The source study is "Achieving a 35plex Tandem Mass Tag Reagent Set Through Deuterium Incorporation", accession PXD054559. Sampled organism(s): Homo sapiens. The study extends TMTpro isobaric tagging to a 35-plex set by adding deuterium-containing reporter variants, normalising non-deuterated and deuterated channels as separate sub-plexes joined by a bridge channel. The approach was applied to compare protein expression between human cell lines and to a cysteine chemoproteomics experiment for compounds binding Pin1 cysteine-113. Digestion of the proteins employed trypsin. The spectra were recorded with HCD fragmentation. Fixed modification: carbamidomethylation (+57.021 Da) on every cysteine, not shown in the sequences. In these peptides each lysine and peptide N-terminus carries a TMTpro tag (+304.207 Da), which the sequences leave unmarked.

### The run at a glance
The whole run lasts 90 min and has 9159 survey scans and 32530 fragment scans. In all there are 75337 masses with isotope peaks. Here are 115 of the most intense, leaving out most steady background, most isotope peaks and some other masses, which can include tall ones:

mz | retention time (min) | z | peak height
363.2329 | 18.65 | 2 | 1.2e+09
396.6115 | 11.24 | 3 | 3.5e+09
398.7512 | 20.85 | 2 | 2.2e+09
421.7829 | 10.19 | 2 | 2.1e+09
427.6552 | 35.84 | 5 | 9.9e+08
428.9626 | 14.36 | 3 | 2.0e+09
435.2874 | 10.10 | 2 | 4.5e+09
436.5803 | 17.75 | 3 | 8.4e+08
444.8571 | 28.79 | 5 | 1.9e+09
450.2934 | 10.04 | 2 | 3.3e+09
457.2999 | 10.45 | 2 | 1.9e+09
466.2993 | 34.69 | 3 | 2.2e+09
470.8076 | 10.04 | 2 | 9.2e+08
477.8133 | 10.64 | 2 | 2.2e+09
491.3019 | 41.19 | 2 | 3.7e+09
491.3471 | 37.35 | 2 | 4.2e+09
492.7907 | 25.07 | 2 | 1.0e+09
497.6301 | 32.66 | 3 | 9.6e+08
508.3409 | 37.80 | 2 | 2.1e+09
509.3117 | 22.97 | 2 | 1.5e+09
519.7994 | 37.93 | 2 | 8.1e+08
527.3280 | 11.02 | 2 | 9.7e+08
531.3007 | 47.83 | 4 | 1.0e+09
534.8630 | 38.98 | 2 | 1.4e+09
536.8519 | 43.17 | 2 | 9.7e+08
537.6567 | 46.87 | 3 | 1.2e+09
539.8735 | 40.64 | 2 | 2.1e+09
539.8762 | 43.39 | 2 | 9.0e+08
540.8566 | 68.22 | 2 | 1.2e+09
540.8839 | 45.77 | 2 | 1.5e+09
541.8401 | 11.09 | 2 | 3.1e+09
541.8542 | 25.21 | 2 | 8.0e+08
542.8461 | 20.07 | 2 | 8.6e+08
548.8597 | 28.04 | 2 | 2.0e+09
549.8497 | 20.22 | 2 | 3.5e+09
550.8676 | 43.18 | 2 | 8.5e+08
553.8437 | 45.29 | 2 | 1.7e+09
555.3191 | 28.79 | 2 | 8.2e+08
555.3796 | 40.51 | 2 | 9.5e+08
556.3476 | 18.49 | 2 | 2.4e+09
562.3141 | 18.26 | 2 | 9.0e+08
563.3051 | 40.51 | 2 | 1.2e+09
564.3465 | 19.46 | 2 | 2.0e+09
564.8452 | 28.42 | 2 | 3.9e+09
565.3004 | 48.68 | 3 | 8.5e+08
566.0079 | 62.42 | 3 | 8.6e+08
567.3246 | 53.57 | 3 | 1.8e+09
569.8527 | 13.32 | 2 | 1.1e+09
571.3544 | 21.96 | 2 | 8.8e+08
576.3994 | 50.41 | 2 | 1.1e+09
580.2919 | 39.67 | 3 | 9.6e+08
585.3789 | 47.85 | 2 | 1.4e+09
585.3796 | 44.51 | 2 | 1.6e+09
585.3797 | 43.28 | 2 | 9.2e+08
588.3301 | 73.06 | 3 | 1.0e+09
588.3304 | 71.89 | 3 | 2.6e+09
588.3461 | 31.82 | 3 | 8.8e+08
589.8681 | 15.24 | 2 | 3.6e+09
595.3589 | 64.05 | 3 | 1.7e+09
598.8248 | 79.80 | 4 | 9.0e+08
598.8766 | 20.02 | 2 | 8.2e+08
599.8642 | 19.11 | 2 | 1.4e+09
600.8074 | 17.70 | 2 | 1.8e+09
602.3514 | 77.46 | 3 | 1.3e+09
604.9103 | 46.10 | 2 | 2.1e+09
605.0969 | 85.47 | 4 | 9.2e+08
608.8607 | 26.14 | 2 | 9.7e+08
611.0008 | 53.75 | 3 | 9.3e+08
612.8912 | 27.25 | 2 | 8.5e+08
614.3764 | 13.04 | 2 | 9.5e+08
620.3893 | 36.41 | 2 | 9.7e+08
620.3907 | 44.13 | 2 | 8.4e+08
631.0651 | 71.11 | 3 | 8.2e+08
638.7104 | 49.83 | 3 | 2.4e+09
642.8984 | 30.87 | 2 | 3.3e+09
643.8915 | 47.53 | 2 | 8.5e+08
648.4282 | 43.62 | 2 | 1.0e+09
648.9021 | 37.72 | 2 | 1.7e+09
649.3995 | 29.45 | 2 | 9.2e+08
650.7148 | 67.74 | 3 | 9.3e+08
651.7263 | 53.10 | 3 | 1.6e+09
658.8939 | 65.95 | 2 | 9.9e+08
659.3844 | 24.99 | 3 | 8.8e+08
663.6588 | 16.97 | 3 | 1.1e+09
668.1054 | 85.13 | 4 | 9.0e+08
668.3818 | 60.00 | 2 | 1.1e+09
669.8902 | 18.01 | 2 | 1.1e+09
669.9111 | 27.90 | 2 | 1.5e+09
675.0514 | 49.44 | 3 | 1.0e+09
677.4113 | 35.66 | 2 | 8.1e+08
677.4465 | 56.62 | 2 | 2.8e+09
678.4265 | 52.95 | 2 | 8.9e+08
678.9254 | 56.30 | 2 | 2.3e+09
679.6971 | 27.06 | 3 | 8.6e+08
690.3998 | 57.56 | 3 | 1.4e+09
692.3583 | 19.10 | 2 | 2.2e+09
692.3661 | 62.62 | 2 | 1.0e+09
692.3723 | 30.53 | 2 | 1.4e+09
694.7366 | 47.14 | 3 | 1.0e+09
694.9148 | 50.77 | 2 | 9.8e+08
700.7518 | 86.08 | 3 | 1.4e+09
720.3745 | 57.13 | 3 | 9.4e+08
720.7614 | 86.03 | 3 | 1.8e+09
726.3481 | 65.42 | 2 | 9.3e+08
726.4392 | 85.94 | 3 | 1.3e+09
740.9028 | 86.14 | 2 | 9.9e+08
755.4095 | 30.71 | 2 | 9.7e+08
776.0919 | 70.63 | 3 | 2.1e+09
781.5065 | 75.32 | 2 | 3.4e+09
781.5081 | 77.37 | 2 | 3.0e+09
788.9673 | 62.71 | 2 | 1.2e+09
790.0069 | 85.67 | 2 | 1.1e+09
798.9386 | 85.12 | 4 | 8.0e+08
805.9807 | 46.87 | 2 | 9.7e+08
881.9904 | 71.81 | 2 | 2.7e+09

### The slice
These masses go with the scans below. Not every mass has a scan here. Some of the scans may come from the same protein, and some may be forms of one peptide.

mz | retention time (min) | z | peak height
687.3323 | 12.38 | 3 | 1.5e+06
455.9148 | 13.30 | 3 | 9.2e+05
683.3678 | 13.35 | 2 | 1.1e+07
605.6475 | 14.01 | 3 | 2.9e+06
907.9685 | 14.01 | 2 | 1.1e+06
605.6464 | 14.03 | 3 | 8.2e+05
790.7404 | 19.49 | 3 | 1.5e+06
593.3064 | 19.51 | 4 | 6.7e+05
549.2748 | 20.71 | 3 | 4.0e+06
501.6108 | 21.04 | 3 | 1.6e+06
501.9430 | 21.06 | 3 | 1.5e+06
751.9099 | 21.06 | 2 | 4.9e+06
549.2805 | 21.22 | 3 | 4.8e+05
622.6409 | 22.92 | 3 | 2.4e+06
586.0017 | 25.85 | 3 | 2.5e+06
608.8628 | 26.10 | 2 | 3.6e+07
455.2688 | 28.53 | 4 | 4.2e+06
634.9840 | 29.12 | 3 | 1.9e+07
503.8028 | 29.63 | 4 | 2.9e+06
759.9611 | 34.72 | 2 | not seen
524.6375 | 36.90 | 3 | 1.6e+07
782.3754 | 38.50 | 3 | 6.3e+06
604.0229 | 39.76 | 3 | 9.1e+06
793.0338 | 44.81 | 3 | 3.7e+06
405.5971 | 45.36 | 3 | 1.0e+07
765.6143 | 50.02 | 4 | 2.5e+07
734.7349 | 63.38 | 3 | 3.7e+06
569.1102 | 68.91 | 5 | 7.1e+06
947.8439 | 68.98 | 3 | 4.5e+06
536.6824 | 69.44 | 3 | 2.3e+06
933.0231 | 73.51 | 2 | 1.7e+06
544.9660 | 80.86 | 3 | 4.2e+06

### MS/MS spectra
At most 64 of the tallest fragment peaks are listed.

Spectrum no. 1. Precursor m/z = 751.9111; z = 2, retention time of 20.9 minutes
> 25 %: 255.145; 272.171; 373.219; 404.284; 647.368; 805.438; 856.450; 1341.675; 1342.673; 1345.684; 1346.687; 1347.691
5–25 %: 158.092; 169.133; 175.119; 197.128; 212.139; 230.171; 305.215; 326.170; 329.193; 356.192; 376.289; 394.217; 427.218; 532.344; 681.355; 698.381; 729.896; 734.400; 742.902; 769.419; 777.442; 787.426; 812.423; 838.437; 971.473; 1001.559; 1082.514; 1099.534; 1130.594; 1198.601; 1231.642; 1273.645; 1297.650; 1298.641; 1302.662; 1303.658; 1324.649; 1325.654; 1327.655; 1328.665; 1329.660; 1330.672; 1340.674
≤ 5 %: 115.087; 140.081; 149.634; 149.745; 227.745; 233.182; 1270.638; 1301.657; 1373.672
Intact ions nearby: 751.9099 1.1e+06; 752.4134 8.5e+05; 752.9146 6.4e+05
Possible identities: {"VQDSAPVETPR": "99%"}
Source protein: Heme oxygenase 1 (HMOX1, P09601)
What each peak is: 158.092 [y(1)-NH3], 169.133 [int(PV-CO)], 175.119 [y(1)], 197.128 [int(PV)], 255.145 [y(2)-NH3], 272.171 [y(2)], 305.215 [whole tag], 326.170 [int(PVE)], 356.192 [y(3)-NH3], 373.219 [y(3)], 376.289 [a(1)], 404.284 [b(1)], 427.218 [int(PVET)], 532.344 [b(2)], 647.368 [b(3)], 681.355 [y(6)-NH3], 698.381 [y(6)], 734.400 [b(4)], 742.902 [prec-H2O++], 769.419 [y(7)], 777.442 [a(5)], 787.426 [b(5)-H2O], 805.438 [b(5)], 838.437 [y(8)-H2O], 856.450 [y(8)], 971.473 [y(9)], 1001.559 [b(7)], 1082.514 [y(10)-NH3], 1099.534 [y(10)], 1130.594 [b(8)], 1231.642 [b(9)]

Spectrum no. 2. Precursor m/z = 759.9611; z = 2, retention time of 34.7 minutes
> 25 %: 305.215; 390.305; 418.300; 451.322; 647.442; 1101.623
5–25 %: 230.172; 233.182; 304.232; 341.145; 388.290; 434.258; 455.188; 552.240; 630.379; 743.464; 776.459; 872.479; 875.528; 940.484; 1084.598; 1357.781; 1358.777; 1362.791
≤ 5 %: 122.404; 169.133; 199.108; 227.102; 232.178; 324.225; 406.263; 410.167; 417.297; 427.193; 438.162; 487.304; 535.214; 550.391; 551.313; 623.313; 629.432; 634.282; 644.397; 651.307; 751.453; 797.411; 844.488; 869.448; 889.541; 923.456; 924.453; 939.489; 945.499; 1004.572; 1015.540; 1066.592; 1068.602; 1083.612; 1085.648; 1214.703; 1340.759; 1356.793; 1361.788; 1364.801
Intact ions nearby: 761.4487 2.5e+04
Possible identities: {"IPENNPVK": "98%"}
Source protein: Junctional adhesion molecule A (F11R, Q9Y624)
What each peak is: 199.108 [int(PE-CO)], 227.102 [int(PE)], 305.215 [whole tag], 341.145 [int(PEN)], 390.305 [a(1)], 418.300 [b(1)], 451.322 [y(1)], 455.188 [int(PENN)], 550.391 [y(2)], 551.313 [y(7)++], 552.240 [int(PENNP)], 629.432 [y(3)-H2O], 644.397 [b(3)], 647.442 [y(3)], 651.307 [int(PENNPV)], 751.453 [prec-NH3++], 844.488 [a(5)], 872.479 [b(5)], 875.528 [y(5)], 1004.572 [y(6)], 1068.602 [b(7)], 1083.612 [y(7)-H2O], 1084.598 [y(7)-NH3], 1101.623 [y(7)]

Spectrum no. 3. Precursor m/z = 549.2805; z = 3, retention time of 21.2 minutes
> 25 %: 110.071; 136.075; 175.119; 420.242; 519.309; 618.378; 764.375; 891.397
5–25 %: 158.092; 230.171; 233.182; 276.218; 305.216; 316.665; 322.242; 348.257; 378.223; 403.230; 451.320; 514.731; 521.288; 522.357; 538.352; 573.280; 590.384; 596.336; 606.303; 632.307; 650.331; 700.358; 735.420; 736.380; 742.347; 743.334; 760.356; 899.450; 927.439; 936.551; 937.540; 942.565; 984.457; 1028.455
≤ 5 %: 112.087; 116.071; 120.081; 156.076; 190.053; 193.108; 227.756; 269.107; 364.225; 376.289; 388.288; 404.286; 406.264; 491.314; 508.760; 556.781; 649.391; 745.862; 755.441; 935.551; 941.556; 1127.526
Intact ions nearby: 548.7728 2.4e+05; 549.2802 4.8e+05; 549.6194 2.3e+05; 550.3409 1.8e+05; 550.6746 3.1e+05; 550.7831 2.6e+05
Possible identities: {"DVVHMQNDVER": "99%"}
Source protein: Lysine-specific demethylase PHF2 (PHF2, O75151)
What each peak is: 110.071 [imm. H], 112.087 [imm. R-NH3], 158.092 [y(1)-NH3], 175.119 [y(1)], 269.107 [int(HM)], 305.216 [whole tag], 378.223 [b(4)++], 403.230 [y(3)], 420.242 [b(1)], 491.314 [a(2)], 514.731 [y(8)++], 519.309 [b(2)], 590.384 [a(3)], 618.378 [b(3)], 632.307 [y(5)], 742.347 [y(6)-H2O], 743.334 [y(6)-NH3], 755.441 [b(4)], 760.356 [y(6)], 891.397 [y(7)], 1028.455 [y(8)], 1127.526 [y(9)]

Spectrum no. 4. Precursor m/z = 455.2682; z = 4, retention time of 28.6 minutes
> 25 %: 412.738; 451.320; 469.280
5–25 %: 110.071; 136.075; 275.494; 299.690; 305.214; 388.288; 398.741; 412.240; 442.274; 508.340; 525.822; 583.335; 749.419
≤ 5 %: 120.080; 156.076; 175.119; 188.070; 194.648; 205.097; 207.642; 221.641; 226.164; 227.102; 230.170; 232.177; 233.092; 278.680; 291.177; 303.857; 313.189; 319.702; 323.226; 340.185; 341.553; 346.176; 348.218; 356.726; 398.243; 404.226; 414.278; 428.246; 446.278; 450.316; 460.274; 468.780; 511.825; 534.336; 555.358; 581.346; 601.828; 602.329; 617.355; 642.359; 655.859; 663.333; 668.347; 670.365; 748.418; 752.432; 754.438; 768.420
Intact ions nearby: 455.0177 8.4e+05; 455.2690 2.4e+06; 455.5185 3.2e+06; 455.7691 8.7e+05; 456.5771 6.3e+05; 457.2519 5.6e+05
Possible identities: {"HRPELID[-18.0106]YGK": "55%"}
Source protein: Alpha-actinin-1 (ACTN1, P12814), if the peptide is right
What each peak is: 110.071 [imm. H], 136.075 [imm. Y], 221.641 [b(1)++], 226.164 [y(1)++], 227.102 [int(PE)], 275.494 [b(4)+++], 291.177 [b(2)-NH3++], 299.690 [b(2)++], 305.214 [whole tag], 313.189 [b(5)+++], 340.185 [int(PEL)], 348.218 [b(3)++], 404.226 [b(4)-NH3++], 412.738 [b(4)++], 414.278 [a(1)], 442.274 [b(1)], 451.320 [y(1)], 460.274 [b(5)-H2O++], 469.280 [b(5)++], 508.340 [y(2)], 525.822 [b(6)++], 581.346 [b(2)-NH3], 602.329 [y(8)-NH3++], 655.859 [b(8)++], 768.420 [y(4)]

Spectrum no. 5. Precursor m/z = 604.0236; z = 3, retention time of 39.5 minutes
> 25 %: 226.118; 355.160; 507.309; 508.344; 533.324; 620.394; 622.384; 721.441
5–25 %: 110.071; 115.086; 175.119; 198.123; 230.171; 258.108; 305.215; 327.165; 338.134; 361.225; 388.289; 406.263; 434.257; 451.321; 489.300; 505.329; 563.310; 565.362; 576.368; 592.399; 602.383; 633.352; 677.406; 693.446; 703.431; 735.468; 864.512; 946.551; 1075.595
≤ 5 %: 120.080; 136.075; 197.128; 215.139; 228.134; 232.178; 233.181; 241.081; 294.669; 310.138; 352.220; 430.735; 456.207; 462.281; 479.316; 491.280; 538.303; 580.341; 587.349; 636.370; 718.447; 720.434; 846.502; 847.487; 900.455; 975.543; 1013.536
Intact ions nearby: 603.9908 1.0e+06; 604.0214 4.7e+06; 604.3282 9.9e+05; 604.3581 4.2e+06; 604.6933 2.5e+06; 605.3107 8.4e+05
Possible identities: {"TTITPQEINGK": "99%"}
Source protein: Alpha-actinin-1 (ACTN1, P12814)
What each peak is: 197.128 [int(TI-H2O)], 198.123 [int(PQ-CO)], 215.139 [int(TI)], 226.118 [int(PQ)], 228.134 [int(IN)], 258.108 [int(QE)], 305.215 [whole tag], 327.165 [int(TPQ)], 355.160 [int(PQE)], 406.263 [b(1)], 451.321 [y(1)], 456.207 [int(TPQE)], 479.316 [a(2)], 489.300 [b(2)-H2O], 507.309 [b(2)], 508.344 [y(2)], 592.399 [a(3)], 602.383 [b(3)-H2O], 620.394 [b(3)], 622.384 [y(3)], 693.446 [a(4)], 703.431 [b(4)-H2O], 718.447 [y(4)-NH3], 721.441 [b(4)], 735.468 [y(4)], 846.502 [y(5)-H2O], 847.487 [y(5)-NH3], 864.512 [y(5)], 946.551 [b(6)], 975.543 [y(6)-NH3], 1075.595 [b(7)]

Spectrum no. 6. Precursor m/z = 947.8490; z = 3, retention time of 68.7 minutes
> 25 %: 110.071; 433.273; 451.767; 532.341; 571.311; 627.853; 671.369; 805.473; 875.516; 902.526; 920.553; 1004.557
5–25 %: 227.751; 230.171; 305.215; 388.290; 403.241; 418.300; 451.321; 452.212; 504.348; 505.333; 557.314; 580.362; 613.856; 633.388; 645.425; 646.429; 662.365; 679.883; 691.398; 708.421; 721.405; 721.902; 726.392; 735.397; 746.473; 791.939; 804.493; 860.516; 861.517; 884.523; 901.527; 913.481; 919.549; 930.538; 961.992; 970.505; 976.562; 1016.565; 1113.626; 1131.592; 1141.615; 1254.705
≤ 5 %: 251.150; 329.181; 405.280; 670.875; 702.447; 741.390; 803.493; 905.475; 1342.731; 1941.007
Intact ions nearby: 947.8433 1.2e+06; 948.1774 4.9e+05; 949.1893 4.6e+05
Possible identities: {"LSQLEEHLSQLQDNPPQEK": "99%"}
Source protein: Nuclear mitotic apparatus protein 1 (NUMA1, Q14980)
What each peak is: 110.071 [imm. H], 251.150 [int(HL)], 305.215 [whole tag], 329.181 [int(SQL)], 403.241 [y(4)++], 418.300 [b(1)], 451.321 [y(1)], 451.767 [y(5)++], 452.212 [int(PPQE)], 505.333 [b(2)], 571.311 [b(7)++], 580.362 [y(2)], 627.853 [b(8)++], 633.388 [b(3)], 662.365 [b(9)-H2O++], 671.369 [b(9)++], 691.398 [y(3)-NH3], 708.421 [y(3)], 726.392 [b(10)-H2O++], 735.397 [b(10)++], 746.473 [b(4)], 791.939 [b(11)++], 805.473 [y(4)], 875.516 [b(5)], 884.523 [y(5)-H2O], 902.526 [y(5)], 913.481 [b(13)++], 961.992 [b(14)-NH3++], 970.505 [b(14)++], 976.562 [a(6)], 1004.557 [b(6)], 1016.565 [y(6)], 1113.626 [a(7)], 1131.592 [y(7)], 1141.615 [b(7)], 1254.705 [b(8)]

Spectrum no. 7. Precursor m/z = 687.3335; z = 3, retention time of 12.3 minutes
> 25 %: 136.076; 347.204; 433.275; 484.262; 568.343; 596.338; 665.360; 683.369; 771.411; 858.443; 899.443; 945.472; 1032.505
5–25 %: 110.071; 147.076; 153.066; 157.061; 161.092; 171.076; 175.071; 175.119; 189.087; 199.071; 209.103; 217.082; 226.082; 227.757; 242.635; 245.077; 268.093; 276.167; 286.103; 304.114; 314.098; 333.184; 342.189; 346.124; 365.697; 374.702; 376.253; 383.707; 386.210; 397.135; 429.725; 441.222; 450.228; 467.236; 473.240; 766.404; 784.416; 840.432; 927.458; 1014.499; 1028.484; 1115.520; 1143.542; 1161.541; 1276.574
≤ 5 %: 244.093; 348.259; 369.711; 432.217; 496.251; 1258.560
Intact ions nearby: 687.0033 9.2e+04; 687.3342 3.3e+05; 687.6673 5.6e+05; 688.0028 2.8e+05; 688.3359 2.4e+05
Possible identities: {"AGYSTDESSSSSLHATR": "99%"}
Source protein: RNA-binding protein FXR2 (FXR2, P51116)
What each peak is: 110.071 [imm. H], 136.076 [imm. Y], 147.076 [int(SS-CO)], 157.061 [int(SS-H2O)], 161.092 [int(ST-CO)], 171.076 [int(ST-H2O)], 175.071 [int(SS)], 175.119 [y(1)], 189.087 [int(ST)], 199.071 [int(TD-H2O)], 209.103 [int(HA)], 217.082 [int(TD)], 242.635 [y(4)++], 245.077 [int(DE)], 276.167 [y(2)], 286.103 [int(STD-H2O)], 304.114 [int(STD)], 346.124 [int(TDE)], 347.204 [y(3)], 348.259 [a(1)], 376.253 [b(1)], 386.210 [y(7)++], 429.725 [y(8)++], 433.275 [b(2)], 467.236 [y(4)-NH3], 473.240 [y(9)++], 484.262 [y(4)], 568.343 [a(3)], 596.338 [b(3)], 665.360 [b(4)-H2O], 683.369 [b(4)], 766.404 [b(5)-H2O], 771.411 [y(7)], 784.416 [b(5)], 840.432 [y(8)-H2O], 858.443 [y(8)], 899.443 [b(6)], 927.458 [y(9)-H2O], 945.472 [y(9)], 1014.499 [y(10)-H2O], 1028.484 [b(7)], 1032.505 [y(10)], 1115.520 [b(8)], 1143.542 [y(11)-H2O], 1161.541 [y(11)], 1258.560 [y(12)-H2O], 1276.574 [y(12)]

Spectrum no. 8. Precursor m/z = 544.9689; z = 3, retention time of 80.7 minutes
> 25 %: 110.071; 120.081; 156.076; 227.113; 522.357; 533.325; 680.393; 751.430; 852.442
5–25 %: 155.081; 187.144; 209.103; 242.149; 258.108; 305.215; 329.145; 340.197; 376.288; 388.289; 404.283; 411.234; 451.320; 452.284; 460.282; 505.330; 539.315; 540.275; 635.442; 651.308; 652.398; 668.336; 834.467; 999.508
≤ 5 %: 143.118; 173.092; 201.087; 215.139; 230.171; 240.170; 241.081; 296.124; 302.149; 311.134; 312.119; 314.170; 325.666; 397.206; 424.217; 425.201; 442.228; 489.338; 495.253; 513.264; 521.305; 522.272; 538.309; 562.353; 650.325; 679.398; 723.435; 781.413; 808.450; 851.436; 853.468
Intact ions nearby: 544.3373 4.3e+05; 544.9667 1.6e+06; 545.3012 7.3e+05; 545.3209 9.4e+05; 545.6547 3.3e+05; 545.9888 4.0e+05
Possible identities: {"VEFATLQEALAH": "99%"}
Source protein: Nuclear mitotic apparatus protein 1 (NUMA1, Q14980)
What each peak is: 110.071 [imm. H], 120.081 [imm. F], 155.081 [int(AT-H2O)], 156.076 [y(1)], 173.092 [int(AT)], 187.144 [int(TL-CO)], 201.087 [int(EA)], 209.103 [y(2)-H2O], 215.139 [int(TL)], 227.113 [y(2)], 242.149 [int(LQ)], 258.108 [int(QE)], 305.215 [whole tag], 311.134 [int(QEA-H2O)], 314.170 [int(EAL)], 325.666 [y(6)-H2O++], 329.145 [int(QEA)], 340.197 [y(3)], 376.288 [a(1)], 404.283 [b(1)], 411.234 [y(4)], 442.228 [int(LQEA)], 505.330 [a(2)], 533.325 [b(2)], 540.275 [y(5)], 650.325 [y(6)-H2O], 651.308 [y(6)-NH3], 652.398 [a(3)], 668.336 [y(6)], 680.393 [b(3)], 723.435 [a(4)], 751.430 [b(4)], 781.413 [y(7)], 834.467 [b(5)-H2O]

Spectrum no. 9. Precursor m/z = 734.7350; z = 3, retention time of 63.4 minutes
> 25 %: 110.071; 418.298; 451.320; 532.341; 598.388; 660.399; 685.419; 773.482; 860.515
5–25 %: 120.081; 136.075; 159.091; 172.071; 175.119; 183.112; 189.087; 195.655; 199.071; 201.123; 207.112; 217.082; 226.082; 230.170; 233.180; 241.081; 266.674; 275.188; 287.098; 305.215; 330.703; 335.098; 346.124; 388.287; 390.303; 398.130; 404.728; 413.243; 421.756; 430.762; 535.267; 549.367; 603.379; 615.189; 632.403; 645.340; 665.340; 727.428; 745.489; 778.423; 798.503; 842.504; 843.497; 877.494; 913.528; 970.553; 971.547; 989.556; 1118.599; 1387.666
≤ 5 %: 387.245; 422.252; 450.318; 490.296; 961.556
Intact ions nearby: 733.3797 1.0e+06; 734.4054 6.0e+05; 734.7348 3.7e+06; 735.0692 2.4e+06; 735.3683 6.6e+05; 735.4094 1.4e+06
Possible identities: {"INQLSEENGDLSFK": "99%"}
Source protein: Nuclear mitotic apparatus protein 1 (NUMA1, Q14980)
What each peak is: 120.081 [imm. F], 172.071 [int(NG)], 183.112 [int(LS-H2O)], 189.087 [int(SE-CO)], 199.071 [int(SE-H2O)], 201.123 [int(LS)], 217.082 [int(SE)], 287.098 [int(NGD)], 305.215 [whole tag], 346.124 [int(SEE)], 390.303 [a(1)], 418.298 [b(1)], 451.320 [y(1)], 532.341 [b(2)], 598.388 [y(2)], 632.403 [a(3)], 660.399 [b(3)], 685.419 [y(3)], 745.489 [a(4)], 773.482 [b(4)], 798.503 [y(4)], 842.504 [b(5)-H2O], 860.515 [b(5)], 913.528 [y(5)], 961.556 [a(6)], 970.553 [y(6)], 971.547 [b(6)-H2O], 989.556 [b(6)], 1118.599 [b(7)], 1387.666 [b(10)-NH3]

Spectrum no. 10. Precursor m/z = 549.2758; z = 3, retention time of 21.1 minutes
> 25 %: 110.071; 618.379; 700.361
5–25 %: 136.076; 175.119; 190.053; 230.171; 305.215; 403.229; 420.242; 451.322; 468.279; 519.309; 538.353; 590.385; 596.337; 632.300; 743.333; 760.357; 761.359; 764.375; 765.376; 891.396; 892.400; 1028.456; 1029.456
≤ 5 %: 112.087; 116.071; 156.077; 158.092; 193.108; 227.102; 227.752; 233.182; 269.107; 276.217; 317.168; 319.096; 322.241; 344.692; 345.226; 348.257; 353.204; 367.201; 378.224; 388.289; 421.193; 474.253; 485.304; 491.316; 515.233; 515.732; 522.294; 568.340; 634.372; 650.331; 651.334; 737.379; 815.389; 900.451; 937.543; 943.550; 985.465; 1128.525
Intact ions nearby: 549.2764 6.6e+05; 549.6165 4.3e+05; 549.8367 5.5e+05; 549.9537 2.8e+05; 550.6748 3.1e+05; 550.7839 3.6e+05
Same precursor as scan 3 and at about the same time. Recurring here: scan 3's b(3), b(4)++, y(1), y(3), y(5), y(6), y(7) and y(8).
Possible identities: {"DVVHMQNDVER": "90%"}
Source protein: Lysine-specific demethylase PHF2 (PHF2, O75151)
What each peak is: 110.071 [imm. H], 112.087 [imm. R-NH3], 158.092 [y(1)-NH3], 175.119 [y(1)], 269.107 [int(HM)], 305.215 [whole tag], 378.224 [b(4)++], 403.229 [y(3)], 420.242 [b(1)], 491.316 [a(2)], 519.309 [b(2)], 590.385 [a(3)], 618.379 [b(3)], 632.300 [y(5)], 743.333 [y(6)-NH3], 760.357 [y(6)], 891.396 [y(7)], 1028.456 [y(8)]

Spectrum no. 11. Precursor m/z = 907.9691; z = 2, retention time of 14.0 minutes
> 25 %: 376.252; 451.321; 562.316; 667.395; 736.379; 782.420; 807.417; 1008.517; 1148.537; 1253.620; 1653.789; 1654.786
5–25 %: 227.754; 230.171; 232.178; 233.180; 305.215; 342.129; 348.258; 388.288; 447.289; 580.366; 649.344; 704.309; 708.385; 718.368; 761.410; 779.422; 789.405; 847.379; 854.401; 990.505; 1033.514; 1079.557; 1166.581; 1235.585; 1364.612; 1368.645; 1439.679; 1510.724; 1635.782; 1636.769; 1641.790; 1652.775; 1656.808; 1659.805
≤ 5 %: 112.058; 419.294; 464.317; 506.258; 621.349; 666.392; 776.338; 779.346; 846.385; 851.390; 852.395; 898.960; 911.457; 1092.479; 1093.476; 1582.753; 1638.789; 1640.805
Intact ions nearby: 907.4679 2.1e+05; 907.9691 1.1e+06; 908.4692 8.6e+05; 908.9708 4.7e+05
Possible identities: {"AADSSAPEDSEK": "99%"}
Source protein: Sodium-dependent phosphate transporter 2 (SLC20A2, Q08357)
What each peak is: 305.215 [whole tag], 342.129 [int(PED)], 348.258 [a(1)], 376.252 [b(1)], 419.294 [a(2)], 447.289 [b(2)], 451.321 [y(1)], 562.316 [b(3)], 580.366 [y(2)], 621.349 [a(4)], 649.344 [b(4)], 667.395 [y(3)], 708.385 [a(5)], 718.368 [b(5)-H2O], 736.379 [b(5)], 779.422 [a(6)], 782.420 [y(4)], 789.405 [b(6)-H2O], 807.417 [b(6)], 898.960 [prec-H2O++], 911.457 [y(5)], 990.505 [y(6)-H2O], 1008.517 [y(6)], 1033.514 [b(8)], 1079.557 [y(7)], 1148.537 [b(9)], 1166.581 [y(8)], 1235.585 [b(10)], 1253.620 [y(9)], 1364.612 [b(11)], 1368.645 [y(10)], 1439.679 [y(11)]

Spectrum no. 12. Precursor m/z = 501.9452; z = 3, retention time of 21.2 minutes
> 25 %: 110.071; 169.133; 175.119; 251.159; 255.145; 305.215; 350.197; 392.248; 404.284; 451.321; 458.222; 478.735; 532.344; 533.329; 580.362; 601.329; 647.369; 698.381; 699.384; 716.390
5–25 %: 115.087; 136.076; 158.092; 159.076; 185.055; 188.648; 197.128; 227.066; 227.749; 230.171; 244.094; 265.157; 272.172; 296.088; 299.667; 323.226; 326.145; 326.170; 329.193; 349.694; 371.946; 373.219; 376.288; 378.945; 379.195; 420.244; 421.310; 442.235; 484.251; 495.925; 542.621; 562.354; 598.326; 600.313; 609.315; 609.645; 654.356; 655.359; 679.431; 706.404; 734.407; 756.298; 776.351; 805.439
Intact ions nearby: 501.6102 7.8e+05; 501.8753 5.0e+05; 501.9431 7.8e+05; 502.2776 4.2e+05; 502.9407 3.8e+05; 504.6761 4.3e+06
Possible identities: {"VQDSAPVETPR picked at isotope +1": "99%"}
Source protein: Heme oxygenase 1 (HMOX1, P09601)
What each peak is: 158.092 [y(1)-NH3], 175.119 [y(1)], 255.145 [y(2)-NH3], 272.172 [y(2)], 305.215 [whole tag], 326.170 [int(PVE)], 349.694 [y(6)++], 350.197 [y(6)++ 13C], 373.219 [y(3)], 376.288 [a(1)], 404.284 [b(1)], 484.251 [y(4)-H2O], 532.344 [b(2)], 601.329 [y(5)], 647.369 [b(3)], 698.381 [y(6)], 699.384 [y(6) 13C], 706.404 [a(4)], 716.390 [b(4)-H2O], 734.407 [b(4)], 805.439 [b(5)]

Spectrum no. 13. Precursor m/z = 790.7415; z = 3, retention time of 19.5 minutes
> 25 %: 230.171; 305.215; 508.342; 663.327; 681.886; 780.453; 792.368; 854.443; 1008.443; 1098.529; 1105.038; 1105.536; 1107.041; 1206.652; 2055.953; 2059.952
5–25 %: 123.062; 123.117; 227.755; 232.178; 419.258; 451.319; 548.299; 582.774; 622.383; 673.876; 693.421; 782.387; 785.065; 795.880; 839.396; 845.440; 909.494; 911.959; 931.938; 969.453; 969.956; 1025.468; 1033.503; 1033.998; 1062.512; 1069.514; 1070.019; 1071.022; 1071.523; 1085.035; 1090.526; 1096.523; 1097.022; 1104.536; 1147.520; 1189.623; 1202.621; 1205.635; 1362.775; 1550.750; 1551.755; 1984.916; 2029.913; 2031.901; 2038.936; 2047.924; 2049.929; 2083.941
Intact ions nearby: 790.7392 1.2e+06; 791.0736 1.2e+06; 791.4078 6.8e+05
Possible identities: {"NEDETDRPSLESANGK": "99%"}
Source protein: ADP-ribosylation factor-like protein 13B (ARL13B, Q3SXY8)
What each peak is: 305.215 [whole tag], 419.258 [b(1)], 451.319 [y(1)], 508.342 [y(2)], 548.299 [b(2)], 582.774 [b(7)++], 622.383 [y(3)], 663.327 [b(3)], 681.886 [y(10)++], 693.421 [y(4)], 780.453 [y(5)], 785.065 [prec-NH3+++], 792.368 [b(4)], 795.880 [b(11)++], 839.396 [b(12)++], 845.440 [y(13)-H2O++], 854.443 [y(13)++], 909.494 [y(6)], 911.959 [y(14)++], 931.938 [b(14)++], 1008.443 [b(6)], 1147.520 [b(7)-NH3], 1206.652 [y(9)], 1362.775 [y(10)]

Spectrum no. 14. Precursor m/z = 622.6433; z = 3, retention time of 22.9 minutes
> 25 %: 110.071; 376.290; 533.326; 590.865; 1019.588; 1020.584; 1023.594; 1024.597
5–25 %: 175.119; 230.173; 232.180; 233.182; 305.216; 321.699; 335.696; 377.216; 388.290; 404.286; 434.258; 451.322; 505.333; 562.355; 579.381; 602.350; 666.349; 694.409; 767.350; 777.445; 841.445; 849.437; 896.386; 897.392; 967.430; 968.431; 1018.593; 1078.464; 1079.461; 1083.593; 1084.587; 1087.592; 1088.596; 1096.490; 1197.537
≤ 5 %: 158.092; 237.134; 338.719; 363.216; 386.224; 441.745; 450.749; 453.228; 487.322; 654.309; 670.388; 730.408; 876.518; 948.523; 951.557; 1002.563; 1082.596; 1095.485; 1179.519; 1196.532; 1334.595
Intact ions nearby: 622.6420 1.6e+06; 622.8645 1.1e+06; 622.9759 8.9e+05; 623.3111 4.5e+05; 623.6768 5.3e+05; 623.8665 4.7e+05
Possible identities: {"EVHTQAENAEFMR": "99%"}
Source protein: Heme oxygenase 1 (HMOX1, P09601)
What each peak is: 110.071 [imm. H], 158.092 [y(1)-NH3], 175.119 [y(1)], 305.216 [whole tag], 335.696 [b(3)++], 377.216 [b(4)-H2O++], 386.224 [b(4)++], 434.258 [b(1)], 453.228 [y(3)], 505.333 [a(2)], 533.326 [b(2)], 670.388 [b(3)], 767.350 [y(6)], 896.386 [y(7)], 967.430 [y(8)], 968.431 [y(8) 13C], 1078.464 [y(9)-NH3], 1079.461 [y(9)-NH3 13C], 1095.485 [y(9)], 1179.519 [y(10)-NH3], 1196.532 [y(10)]

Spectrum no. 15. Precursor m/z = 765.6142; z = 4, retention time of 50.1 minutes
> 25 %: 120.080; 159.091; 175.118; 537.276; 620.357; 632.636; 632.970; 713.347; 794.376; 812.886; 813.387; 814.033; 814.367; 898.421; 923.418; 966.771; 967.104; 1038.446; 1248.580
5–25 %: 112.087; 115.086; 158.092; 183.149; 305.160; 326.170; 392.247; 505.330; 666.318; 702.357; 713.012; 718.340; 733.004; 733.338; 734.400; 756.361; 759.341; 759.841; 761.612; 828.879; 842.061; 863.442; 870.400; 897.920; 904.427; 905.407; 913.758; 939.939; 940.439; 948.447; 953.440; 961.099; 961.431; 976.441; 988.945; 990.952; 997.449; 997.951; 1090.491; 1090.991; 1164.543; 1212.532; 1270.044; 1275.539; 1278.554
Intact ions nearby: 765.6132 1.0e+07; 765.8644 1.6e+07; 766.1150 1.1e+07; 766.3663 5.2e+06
Possible identities: {"SLDNEWDRDYGRPLDEQESQFR": "99%"}
Source protein: YLP motif-containing protein 1 (YLPM1, P49750)
What each peak is: 112.087 [imm. R-NH3], 120.080 [imm. F], 158.092 [y(1)-NH3], 159.091 [imm. W], 175.118 [y(1)], 305.160 [y(2)-NH3], 326.170 [int(PLD)], 392.247 [b(1)], 505.330 [b(2)], 537.276 [y(4)], 620.357 [b(3)], 632.636 [y(15)+++], 632.970 [y(15)+++ 13C], 666.318 [y(5)], 713.012 [b(15)+++], 713.347 [b(15)+++ 13C], 718.340 [b(9)++], 733.004 [y(17)+++], 733.338 [y(17)+++ 13C], 734.400 [b(4)], 794.376 [y(6)], 812.886 [y(13)++], 813.387 [y(13)++ 13C], 814.033 [y(19)+++], 814.367 [y(19)+++ 13C], 863.442 [b(5)], 870.400 [y(14)++], 897.920 [b(12)-NH3++], 898.421 [b(12)-NH3++ 13C], 905.407 [y(7)-H2O], 923.418 [y(7)], 939.939 [y(15)-NH3++], 940.439 [y(15)-NH3++ 13C], 948.447 [y(15)++], 997.449 [y(16)-NH3++], 997.951 [y(16)-NH3++ 13C], 1038.446 [y(8)], 1090.491 [y(17)-NH3++], 1090.991 [y(17)-NH3++ 13C], 1164.543 [b(7)], 1248.580 [y(10)]

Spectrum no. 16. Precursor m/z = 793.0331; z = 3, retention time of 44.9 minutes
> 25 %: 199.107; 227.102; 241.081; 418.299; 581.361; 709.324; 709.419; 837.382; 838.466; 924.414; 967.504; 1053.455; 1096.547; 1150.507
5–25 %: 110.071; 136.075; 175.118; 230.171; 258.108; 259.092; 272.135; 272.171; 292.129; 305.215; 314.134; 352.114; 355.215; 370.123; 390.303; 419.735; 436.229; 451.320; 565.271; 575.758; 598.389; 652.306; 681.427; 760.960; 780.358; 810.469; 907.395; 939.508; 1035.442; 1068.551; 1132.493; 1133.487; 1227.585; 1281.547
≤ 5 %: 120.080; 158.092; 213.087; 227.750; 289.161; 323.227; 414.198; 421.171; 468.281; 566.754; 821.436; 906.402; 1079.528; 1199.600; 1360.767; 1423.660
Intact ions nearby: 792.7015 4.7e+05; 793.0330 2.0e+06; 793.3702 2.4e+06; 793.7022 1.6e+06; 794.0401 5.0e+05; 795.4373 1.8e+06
Possible identities: {"IYQEEEMPESGAGSEFNR": "99%"}
Source protein: General transcription factor IIF subunit 1 (GTF2F1, P35269)
What each peak is: 120.080 [imm. F], 136.075 [imm. Y], 158.092 [y(1)-NH3], 175.118 [y(1)], 199.107 [int(PE-CO)], 227.102 [int(PE)], 241.081 [int(EE-H2O)], 258.108 [int(QE)], 259.092 [int(EE)], 272.135 [y(2)-NH3], 289.161 [y(2)], 292.129 [int(YQ)], 305.215 [whole tag], 314.134 [int(PES)], 390.303 [a(1)], 418.299 [b(1)], 421.171 [int(YQE)], 436.229 [y(3)], 565.271 [y(4)], 566.754 [y(11)-H2O++], 575.758 [y(11)++], 581.361 [b(2)], 652.306 [y(5)], 681.427 [a(3)], 709.324 [y(6)], 709.419 [b(3)], 780.358 [y(7)], 810.469 [a(4)], 821.436 [b(4)-NH3], 837.382 [y(8)], 838.466 [b(4)], 906.402 [y(9)-H2O], 907.395 [y(9)-NH3], 924.414 [y(9)], 939.508 [a(5)], 967.504 [b(5)], 1035.442 [y(10)-H2O], 1053.455 [y(10)], 1068.551 [a(6)], 1079.528 [b(6)-NH3], 1096.547 [b(6)], 1132.493 [y(11)-H2O], 1133.487 [y(11)-NH3], 1150.507 [y(11)], 1227.585 [b(7)], 1281.547 [y(12)]

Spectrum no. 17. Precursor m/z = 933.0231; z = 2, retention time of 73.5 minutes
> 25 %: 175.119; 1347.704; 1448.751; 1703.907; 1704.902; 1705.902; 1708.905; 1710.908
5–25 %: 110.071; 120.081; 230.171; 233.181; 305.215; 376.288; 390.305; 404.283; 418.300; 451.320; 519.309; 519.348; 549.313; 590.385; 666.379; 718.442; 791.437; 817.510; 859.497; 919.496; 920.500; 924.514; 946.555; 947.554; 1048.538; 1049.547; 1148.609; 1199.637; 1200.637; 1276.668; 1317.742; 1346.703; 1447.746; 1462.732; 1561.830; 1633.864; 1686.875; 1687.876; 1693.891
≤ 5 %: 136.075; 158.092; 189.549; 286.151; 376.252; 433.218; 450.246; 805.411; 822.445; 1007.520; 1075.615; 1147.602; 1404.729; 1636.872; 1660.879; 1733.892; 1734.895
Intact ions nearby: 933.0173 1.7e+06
Possible identities: {"LTAQVEQLEVFQR": "99%"}
Source protein: Nuclear mitotic apparatus protein 1 (NUMA1, Q14980)
What each peak is: 120.081 [imm. F], 158.092 [y(1)-NH3], 175.119 [y(1)], 286.151 [y(2)-NH3], 305.215 [whole tag], 390.305 [a(1)], 418.300 [b(1)], 433.218 [y(3)-NH3], 450.246 [y(3)], 519.348 [b(2)], 549.313 [y(4)], 590.385 [b(3)], 718.442 [b(4)], 791.437 [y(6)], 817.510 [b(5)], 919.496 [y(7)], 924.514 [prec-NH3++], 946.555 [b(6)], 947.554 [b(6) 13C], 1048.538 [y(8)], 1147.602 [y(9)], 1346.703 [y(11)], 1447.746 [y(12)]

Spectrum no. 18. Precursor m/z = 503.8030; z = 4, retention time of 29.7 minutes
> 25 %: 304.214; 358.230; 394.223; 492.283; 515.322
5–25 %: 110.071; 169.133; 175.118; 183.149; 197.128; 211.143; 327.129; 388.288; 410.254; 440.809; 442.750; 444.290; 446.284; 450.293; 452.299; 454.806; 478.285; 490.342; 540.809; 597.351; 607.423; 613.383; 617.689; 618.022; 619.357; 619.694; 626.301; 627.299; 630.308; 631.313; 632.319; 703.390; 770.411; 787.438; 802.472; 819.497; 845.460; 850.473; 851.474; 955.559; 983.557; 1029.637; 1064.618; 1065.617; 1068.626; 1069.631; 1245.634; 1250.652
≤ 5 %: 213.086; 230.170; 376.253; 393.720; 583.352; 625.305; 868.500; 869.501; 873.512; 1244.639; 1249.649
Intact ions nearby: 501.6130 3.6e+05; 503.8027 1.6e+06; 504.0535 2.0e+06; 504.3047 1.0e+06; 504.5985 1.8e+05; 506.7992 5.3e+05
Possible identities: {"RPNDPVPIPDKR": "99%"}
Source protein: Sin3 histone deacetylase corepressor complex component SDS3 (SUDS3, Q9H7L9)
What each peak is: 169.133 [int(PV-CO)], 175.118 [y(1)], 183.149 [int(PI-CO)], 197.128 [int(PV)], 211.143 [int(PI)], 213.086 [int(DP)], 304.214 [y(2)++], 327.129 [int(PND)], 394.223 [b(4)++], 410.254 [y(4)++], 442.750 [b(5)++], 492.283 [b(6)++], 515.322 [y(6)++], 540.809 [b(7)++], 597.351 [b(8)++], 607.423 [y(2)], 613.383 [y(8)++], 703.390 [b(10)++], 770.411 [b(4)-NH3], 787.438 [b(4)], 802.472 [y(4)-NH3], 819.497 [y(4)], 955.559 [a(6)], 983.557 [b(6)], 1029.637 [y(6)]

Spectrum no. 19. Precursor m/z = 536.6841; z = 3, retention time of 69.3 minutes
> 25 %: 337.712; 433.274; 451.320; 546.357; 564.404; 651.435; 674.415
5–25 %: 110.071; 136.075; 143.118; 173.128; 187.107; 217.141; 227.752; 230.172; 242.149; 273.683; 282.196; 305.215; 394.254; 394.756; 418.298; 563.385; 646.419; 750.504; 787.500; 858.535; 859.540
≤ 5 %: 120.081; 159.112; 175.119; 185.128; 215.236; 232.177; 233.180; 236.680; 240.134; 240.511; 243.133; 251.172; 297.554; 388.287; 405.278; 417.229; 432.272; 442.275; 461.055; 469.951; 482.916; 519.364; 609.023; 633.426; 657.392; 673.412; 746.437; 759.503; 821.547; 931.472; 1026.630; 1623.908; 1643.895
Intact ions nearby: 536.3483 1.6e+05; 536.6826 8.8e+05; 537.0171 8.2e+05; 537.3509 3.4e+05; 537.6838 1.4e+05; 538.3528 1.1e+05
Possible identities: {"QLQLAVSLK": "99%"}
Source protein: 3'-5' RNA nuclease TATDN2 (TATDN2, Q93075)
What each peak is: 159.112 [int(VS-CO)], 185.128 [int(LA)], 187.107 [int(VS)], 242.149 [int(LQ)], 305.215 [whole tag], 405.278 [a(1)], 433.274 [b(1)], 451.320 [y(1)], 546.357 [b(2)], 564.404 [y(2)], 633.426 [y(3)-H2O], 646.419 [a(3)], 651.435 [y(3)], 657.392 [b(3)-NH3], 674.415 [b(3)], 750.504 [y(4)], 759.503 [a(4)], 787.500 [b(4)], 821.547 [y(5)], 858.535 [b(5)], 1026.630 [b(7)-H2O]

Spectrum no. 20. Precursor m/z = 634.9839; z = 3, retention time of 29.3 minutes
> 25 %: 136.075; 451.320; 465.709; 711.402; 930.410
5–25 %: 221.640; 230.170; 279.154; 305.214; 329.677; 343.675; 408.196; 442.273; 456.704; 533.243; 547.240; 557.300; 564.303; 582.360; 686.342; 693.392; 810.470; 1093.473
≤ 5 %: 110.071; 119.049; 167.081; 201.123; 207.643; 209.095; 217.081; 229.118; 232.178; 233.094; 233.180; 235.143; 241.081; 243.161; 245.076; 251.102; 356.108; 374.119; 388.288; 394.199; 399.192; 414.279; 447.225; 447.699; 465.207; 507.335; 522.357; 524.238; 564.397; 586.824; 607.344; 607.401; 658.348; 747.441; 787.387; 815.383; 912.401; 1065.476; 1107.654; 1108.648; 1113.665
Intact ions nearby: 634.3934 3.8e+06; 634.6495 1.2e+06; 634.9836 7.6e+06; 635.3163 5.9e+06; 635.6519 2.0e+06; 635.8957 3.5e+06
Possible identities: {"HDEEDYVEMK": "99%"}
Source protein: Sin3 histone deacetylase corepressor complex component SDS3 (SUDS3, Q9H7L9)
What each peak is: 110.071 [imm. H], 136.075 [imm. Y], 201.123 [int(VE-CO)], 217.081 [int(DE-CO)], 221.640 [b(1)++], 229.118 [int(VE)], 245.076 [int(DE)], 279.154 [b(2)++], 305.214 [whole tag], 343.675 [b(3)++], 356.108 [int(DEE-H2O)], 374.119 [int(DEE)], 399.192 [b(4)-H2O++], 408.196 [b(4)++], 414.279 [a(1)], 442.273 [b(1)], 451.320 [y(1)], 456.704 [b(5)-H2O++], 465.709 [b(5)++], 547.240 [b(6)++], 557.300 [b(2)], 582.360 [y(2)], 658.348 [a(3)], 686.342 [b(3)], 693.392 [y(3)-H2O], 711.402 [y(3)], 787.387 [a(4)], 810.470 [y(4)], 815.383 [b(4)], 912.401 [b(5)-H2O], 930.410 [b(5)], 1065.476 [a(6)], 1093.473 [b(6)]

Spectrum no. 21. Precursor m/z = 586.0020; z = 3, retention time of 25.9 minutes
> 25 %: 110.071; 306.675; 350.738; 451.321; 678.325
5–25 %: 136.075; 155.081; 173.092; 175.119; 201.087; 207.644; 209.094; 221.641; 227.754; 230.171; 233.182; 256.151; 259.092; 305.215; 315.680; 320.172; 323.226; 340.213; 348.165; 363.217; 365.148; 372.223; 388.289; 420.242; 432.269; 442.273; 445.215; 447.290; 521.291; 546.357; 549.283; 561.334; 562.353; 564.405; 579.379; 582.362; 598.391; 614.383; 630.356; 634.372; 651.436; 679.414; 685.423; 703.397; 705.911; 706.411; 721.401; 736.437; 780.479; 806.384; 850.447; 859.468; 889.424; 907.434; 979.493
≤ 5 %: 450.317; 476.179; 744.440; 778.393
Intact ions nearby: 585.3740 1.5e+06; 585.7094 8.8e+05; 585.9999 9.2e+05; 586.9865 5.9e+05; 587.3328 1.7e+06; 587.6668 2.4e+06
Possible identities: {"HSTLVNDAYK": "98%"}
Source protein: Iron-sulfur cluster co-chaperone protein HscB (HSCB, Q8IWL3)
What each peak is: 110.071 [imm. H], 136.075 [imm. Y], 221.641 [b(1)++], 256.151 [b(2)-H2O++], 305.215 [whole tag], 306.675 [b(3)-H2O++], 315.680 [b(3)++], 363.217 [b(4)-H2O++], 372.223 [b(4)++], 442.273 [b(1)], 451.321 [y(1)], 614.383 [y(2)], 630.356 [b(3)], 685.423 [y(3)]

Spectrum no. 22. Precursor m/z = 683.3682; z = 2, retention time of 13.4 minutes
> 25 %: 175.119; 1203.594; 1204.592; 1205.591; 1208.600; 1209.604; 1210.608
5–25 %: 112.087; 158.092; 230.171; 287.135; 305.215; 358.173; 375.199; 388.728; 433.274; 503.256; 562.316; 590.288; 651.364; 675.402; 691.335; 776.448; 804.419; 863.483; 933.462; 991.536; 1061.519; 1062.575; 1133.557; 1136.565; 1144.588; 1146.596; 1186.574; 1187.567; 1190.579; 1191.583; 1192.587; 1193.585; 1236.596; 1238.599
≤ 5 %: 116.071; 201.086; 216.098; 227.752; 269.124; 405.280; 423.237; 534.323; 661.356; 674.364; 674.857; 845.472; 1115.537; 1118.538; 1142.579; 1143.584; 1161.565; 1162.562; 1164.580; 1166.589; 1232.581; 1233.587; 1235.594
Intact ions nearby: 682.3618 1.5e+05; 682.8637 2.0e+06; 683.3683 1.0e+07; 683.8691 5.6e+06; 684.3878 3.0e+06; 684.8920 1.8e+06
Possible identities: {"QELTSQAER": "99%"}
Source protein: Nuclear mitotic apparatus protein 1 (NUMA1, Q14980)
What each peak is: 112.087 [imm. R-NH3], 158.092 [y(1)-NH3], 175.119 [y(1)], 287.135 [y(2)-NH3], 305.215 [whole tag], 358.173 [y(3)-NH3], 375.199 [y(3)], 405.280 [a(1)], 433.274 [b(1)], 503.256 [y(4)], 534.323 [a(2)], 562.316 [b(2)], 590.288 [y(5)], 674.364 [prec-H2O++], 674.857 [prec-NH3++], 675.402 [b(3)], 691.335 [y(6)], 776.448 [b(4)], 804.419 [y(7)], 845.472 [b(5)-H2O], 863.483 [b(5)], 933.462 [y(8)], 991.536 [b(6)], 1062.575 [b(7)]

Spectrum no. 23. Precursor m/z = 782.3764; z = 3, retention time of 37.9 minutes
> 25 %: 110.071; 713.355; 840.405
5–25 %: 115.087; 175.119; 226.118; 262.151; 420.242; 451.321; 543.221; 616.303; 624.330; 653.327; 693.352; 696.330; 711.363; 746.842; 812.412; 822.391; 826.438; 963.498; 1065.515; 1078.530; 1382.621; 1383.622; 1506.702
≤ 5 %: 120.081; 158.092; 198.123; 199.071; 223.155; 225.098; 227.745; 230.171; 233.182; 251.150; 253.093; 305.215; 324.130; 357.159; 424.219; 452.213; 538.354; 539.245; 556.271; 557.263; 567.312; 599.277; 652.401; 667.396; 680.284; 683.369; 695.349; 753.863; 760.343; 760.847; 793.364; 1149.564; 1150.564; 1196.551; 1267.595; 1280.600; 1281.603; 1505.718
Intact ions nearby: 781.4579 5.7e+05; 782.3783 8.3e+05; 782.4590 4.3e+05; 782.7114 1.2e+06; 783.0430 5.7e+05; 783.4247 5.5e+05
Possible identities: {"DFGSEPQMADHLPPQESR": "99%"}
Source protein: YLP motif-containing protein 1 (YLPM1, P49750)
What each peak is: 110.071 [imm. H], 120.081 [imm. F], 158.092 [y(1)-NH3], 175.119 [y(1)], 198.123 [int(PQ-CO)], 223.155 [int(HL-CO)], 225.098 [int(DH-CO)], 226.118 [int(PQ)], 251.150 [int(HL)], 253.093 [int(DH)], 262.151 [y(2)], 305.215 [whole tag], 324.130 [int(ADH)], 357.159 [int(PQM)], 420.242 [b(1)], 452.213 [int(PPQE)], 539.245 [int(PPQES)], 543.221 [int(PQMAD)], 567.312 [b(2)], 599.277 [y(5)-NH3], 616.303 [y(5)], 624.330 [b(3)], 680.284 [int(PQMADH)], 683.369 [a(4)], 693.352 [b(4)-H2O], 695.349 [y(6)-H2O], 696.330 [y(6)-NH3], 711.363 [b(4)], 713.355 [y(6)], 760.343 [b(11)++], 760.847 [b(11)++ 13C], 812.412 [a(5)], 822.391 [b(5)-H2O], 826.438 [y(7)], 840.405 [b(5)], 963.498 [y(8)], 1065.515 [b(7)], 1078.530 [y(9)], 1149.564 [y(10)], 1150.564 [y(10) 13C], 1196.551 [b(8)], 1267.595 [b(9)], 1280.600 [y(11)], 1382.621 [b(10)], 1383.622 [b(10) 13C], 1505.718 [y(13)]

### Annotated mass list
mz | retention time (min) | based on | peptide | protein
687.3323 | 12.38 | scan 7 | AGYSTDESSSSSLHATR | FXR2
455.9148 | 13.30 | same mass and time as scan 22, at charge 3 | QELTSQAER | NUMA1
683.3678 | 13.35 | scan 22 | QELTSQAER | NUMA1
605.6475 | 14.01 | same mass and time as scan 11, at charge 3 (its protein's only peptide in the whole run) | AADSSAPEDSEK | SLC20A2 (rests on one peptide)
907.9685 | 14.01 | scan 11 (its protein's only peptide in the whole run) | AADSSAPEDSEK | SLC20A2 (rests on one peptide)
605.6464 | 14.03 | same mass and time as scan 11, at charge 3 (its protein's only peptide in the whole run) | AADSSAPEDSEK | SLC20A2 (rests on one peptide)
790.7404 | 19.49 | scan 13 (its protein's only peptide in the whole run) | NEDETDRPSLESANGK | ARL13B (rests on one peptide)
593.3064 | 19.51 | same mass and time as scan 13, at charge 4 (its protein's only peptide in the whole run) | NEDETDRPSLESANGK | ARL13B (rests on one peptide)
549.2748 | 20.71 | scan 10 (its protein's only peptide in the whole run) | DVVHMQNDVER | PHF2 (rests on one peptide)
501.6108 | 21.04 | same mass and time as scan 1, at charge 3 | VQDSAPVETPR | HMOX1
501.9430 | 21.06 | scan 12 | VQDSAPVETPR picked at isotope +1 | HMOX1
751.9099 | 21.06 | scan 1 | VQDSAPVETPR | HMOX1
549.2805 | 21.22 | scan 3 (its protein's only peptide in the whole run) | DVVHMQNDVER | PHF2 (rests on one peptide)
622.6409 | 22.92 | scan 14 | EVHTQAENAEFMR | HMOX1
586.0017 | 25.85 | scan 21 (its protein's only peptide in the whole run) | HSTLVNDAYK | HSCB (rests on one peptide)
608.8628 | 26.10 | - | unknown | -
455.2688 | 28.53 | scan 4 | HRPELID[-18.0106]YGK (uncertain) | ACTN1, if the peptide is right
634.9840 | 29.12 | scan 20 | HDEEDYVEMK | SUDS3
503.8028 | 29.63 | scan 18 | RPNDPVPIPDKR | SUDS3
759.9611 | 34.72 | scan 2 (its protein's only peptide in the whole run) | IPENNPVK | F11R (rests on one peptide)
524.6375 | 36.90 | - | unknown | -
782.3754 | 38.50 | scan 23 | DFGSEPQMADHLPPQESR | YLPM1
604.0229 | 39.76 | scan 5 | TTITPQEINGK | ACTN1
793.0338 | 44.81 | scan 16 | IYQEEEMPESGAGSEFNR | GTF2F1
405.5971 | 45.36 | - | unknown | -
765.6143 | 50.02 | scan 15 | SLDNEWDRDYGRPLDEQESQFR | YLPM1
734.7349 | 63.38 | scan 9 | INQLSEENGDLSFK | NUMA1
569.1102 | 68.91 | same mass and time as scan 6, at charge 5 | LSQLEEHLSQLQDNPPQEK | NUMA1
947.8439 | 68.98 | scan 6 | LSQLEEHLSQLQDNPPQEK | NUMA1
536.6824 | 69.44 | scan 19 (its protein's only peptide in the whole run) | QLQLAVSLK | TATDN2 (rests on one peptide)
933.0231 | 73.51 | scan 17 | LTAQVEQLEVFQR | NUMA1
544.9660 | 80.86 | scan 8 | VEFATLQEALAH | NUMA1

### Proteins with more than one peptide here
- Scans 1, 12 and 14: 2 peptides of Heme oxygenase 1 (HMOX1, P09601). These scans cover residues 23-35 and 244-254 of its 288 residues.
- Scans 6, 8, 9, 17 and 22: 5 peptides of Nuclear mitotic apparatus protein 1 (NUMA1, Q14980). These scans cover residues 313-326, 387-405, 1043-1054, 1313-1321 and 1533-1545 of its 2115 residues.
- Scans 15 and 23: 2 peptides of YLP motif-containing protein 1 (YLPM1, P49750). These scans cover residues 1303-1324 and 1478-1495 of its 2146 residues.
- Scans 18 and 20: 2 peptides of Sin3 histone deacetylase corepressor complex component SDS3 (SUDS3, Q9H7L9). These scans cover residues 60-69 and 188-199 of its 328 residues.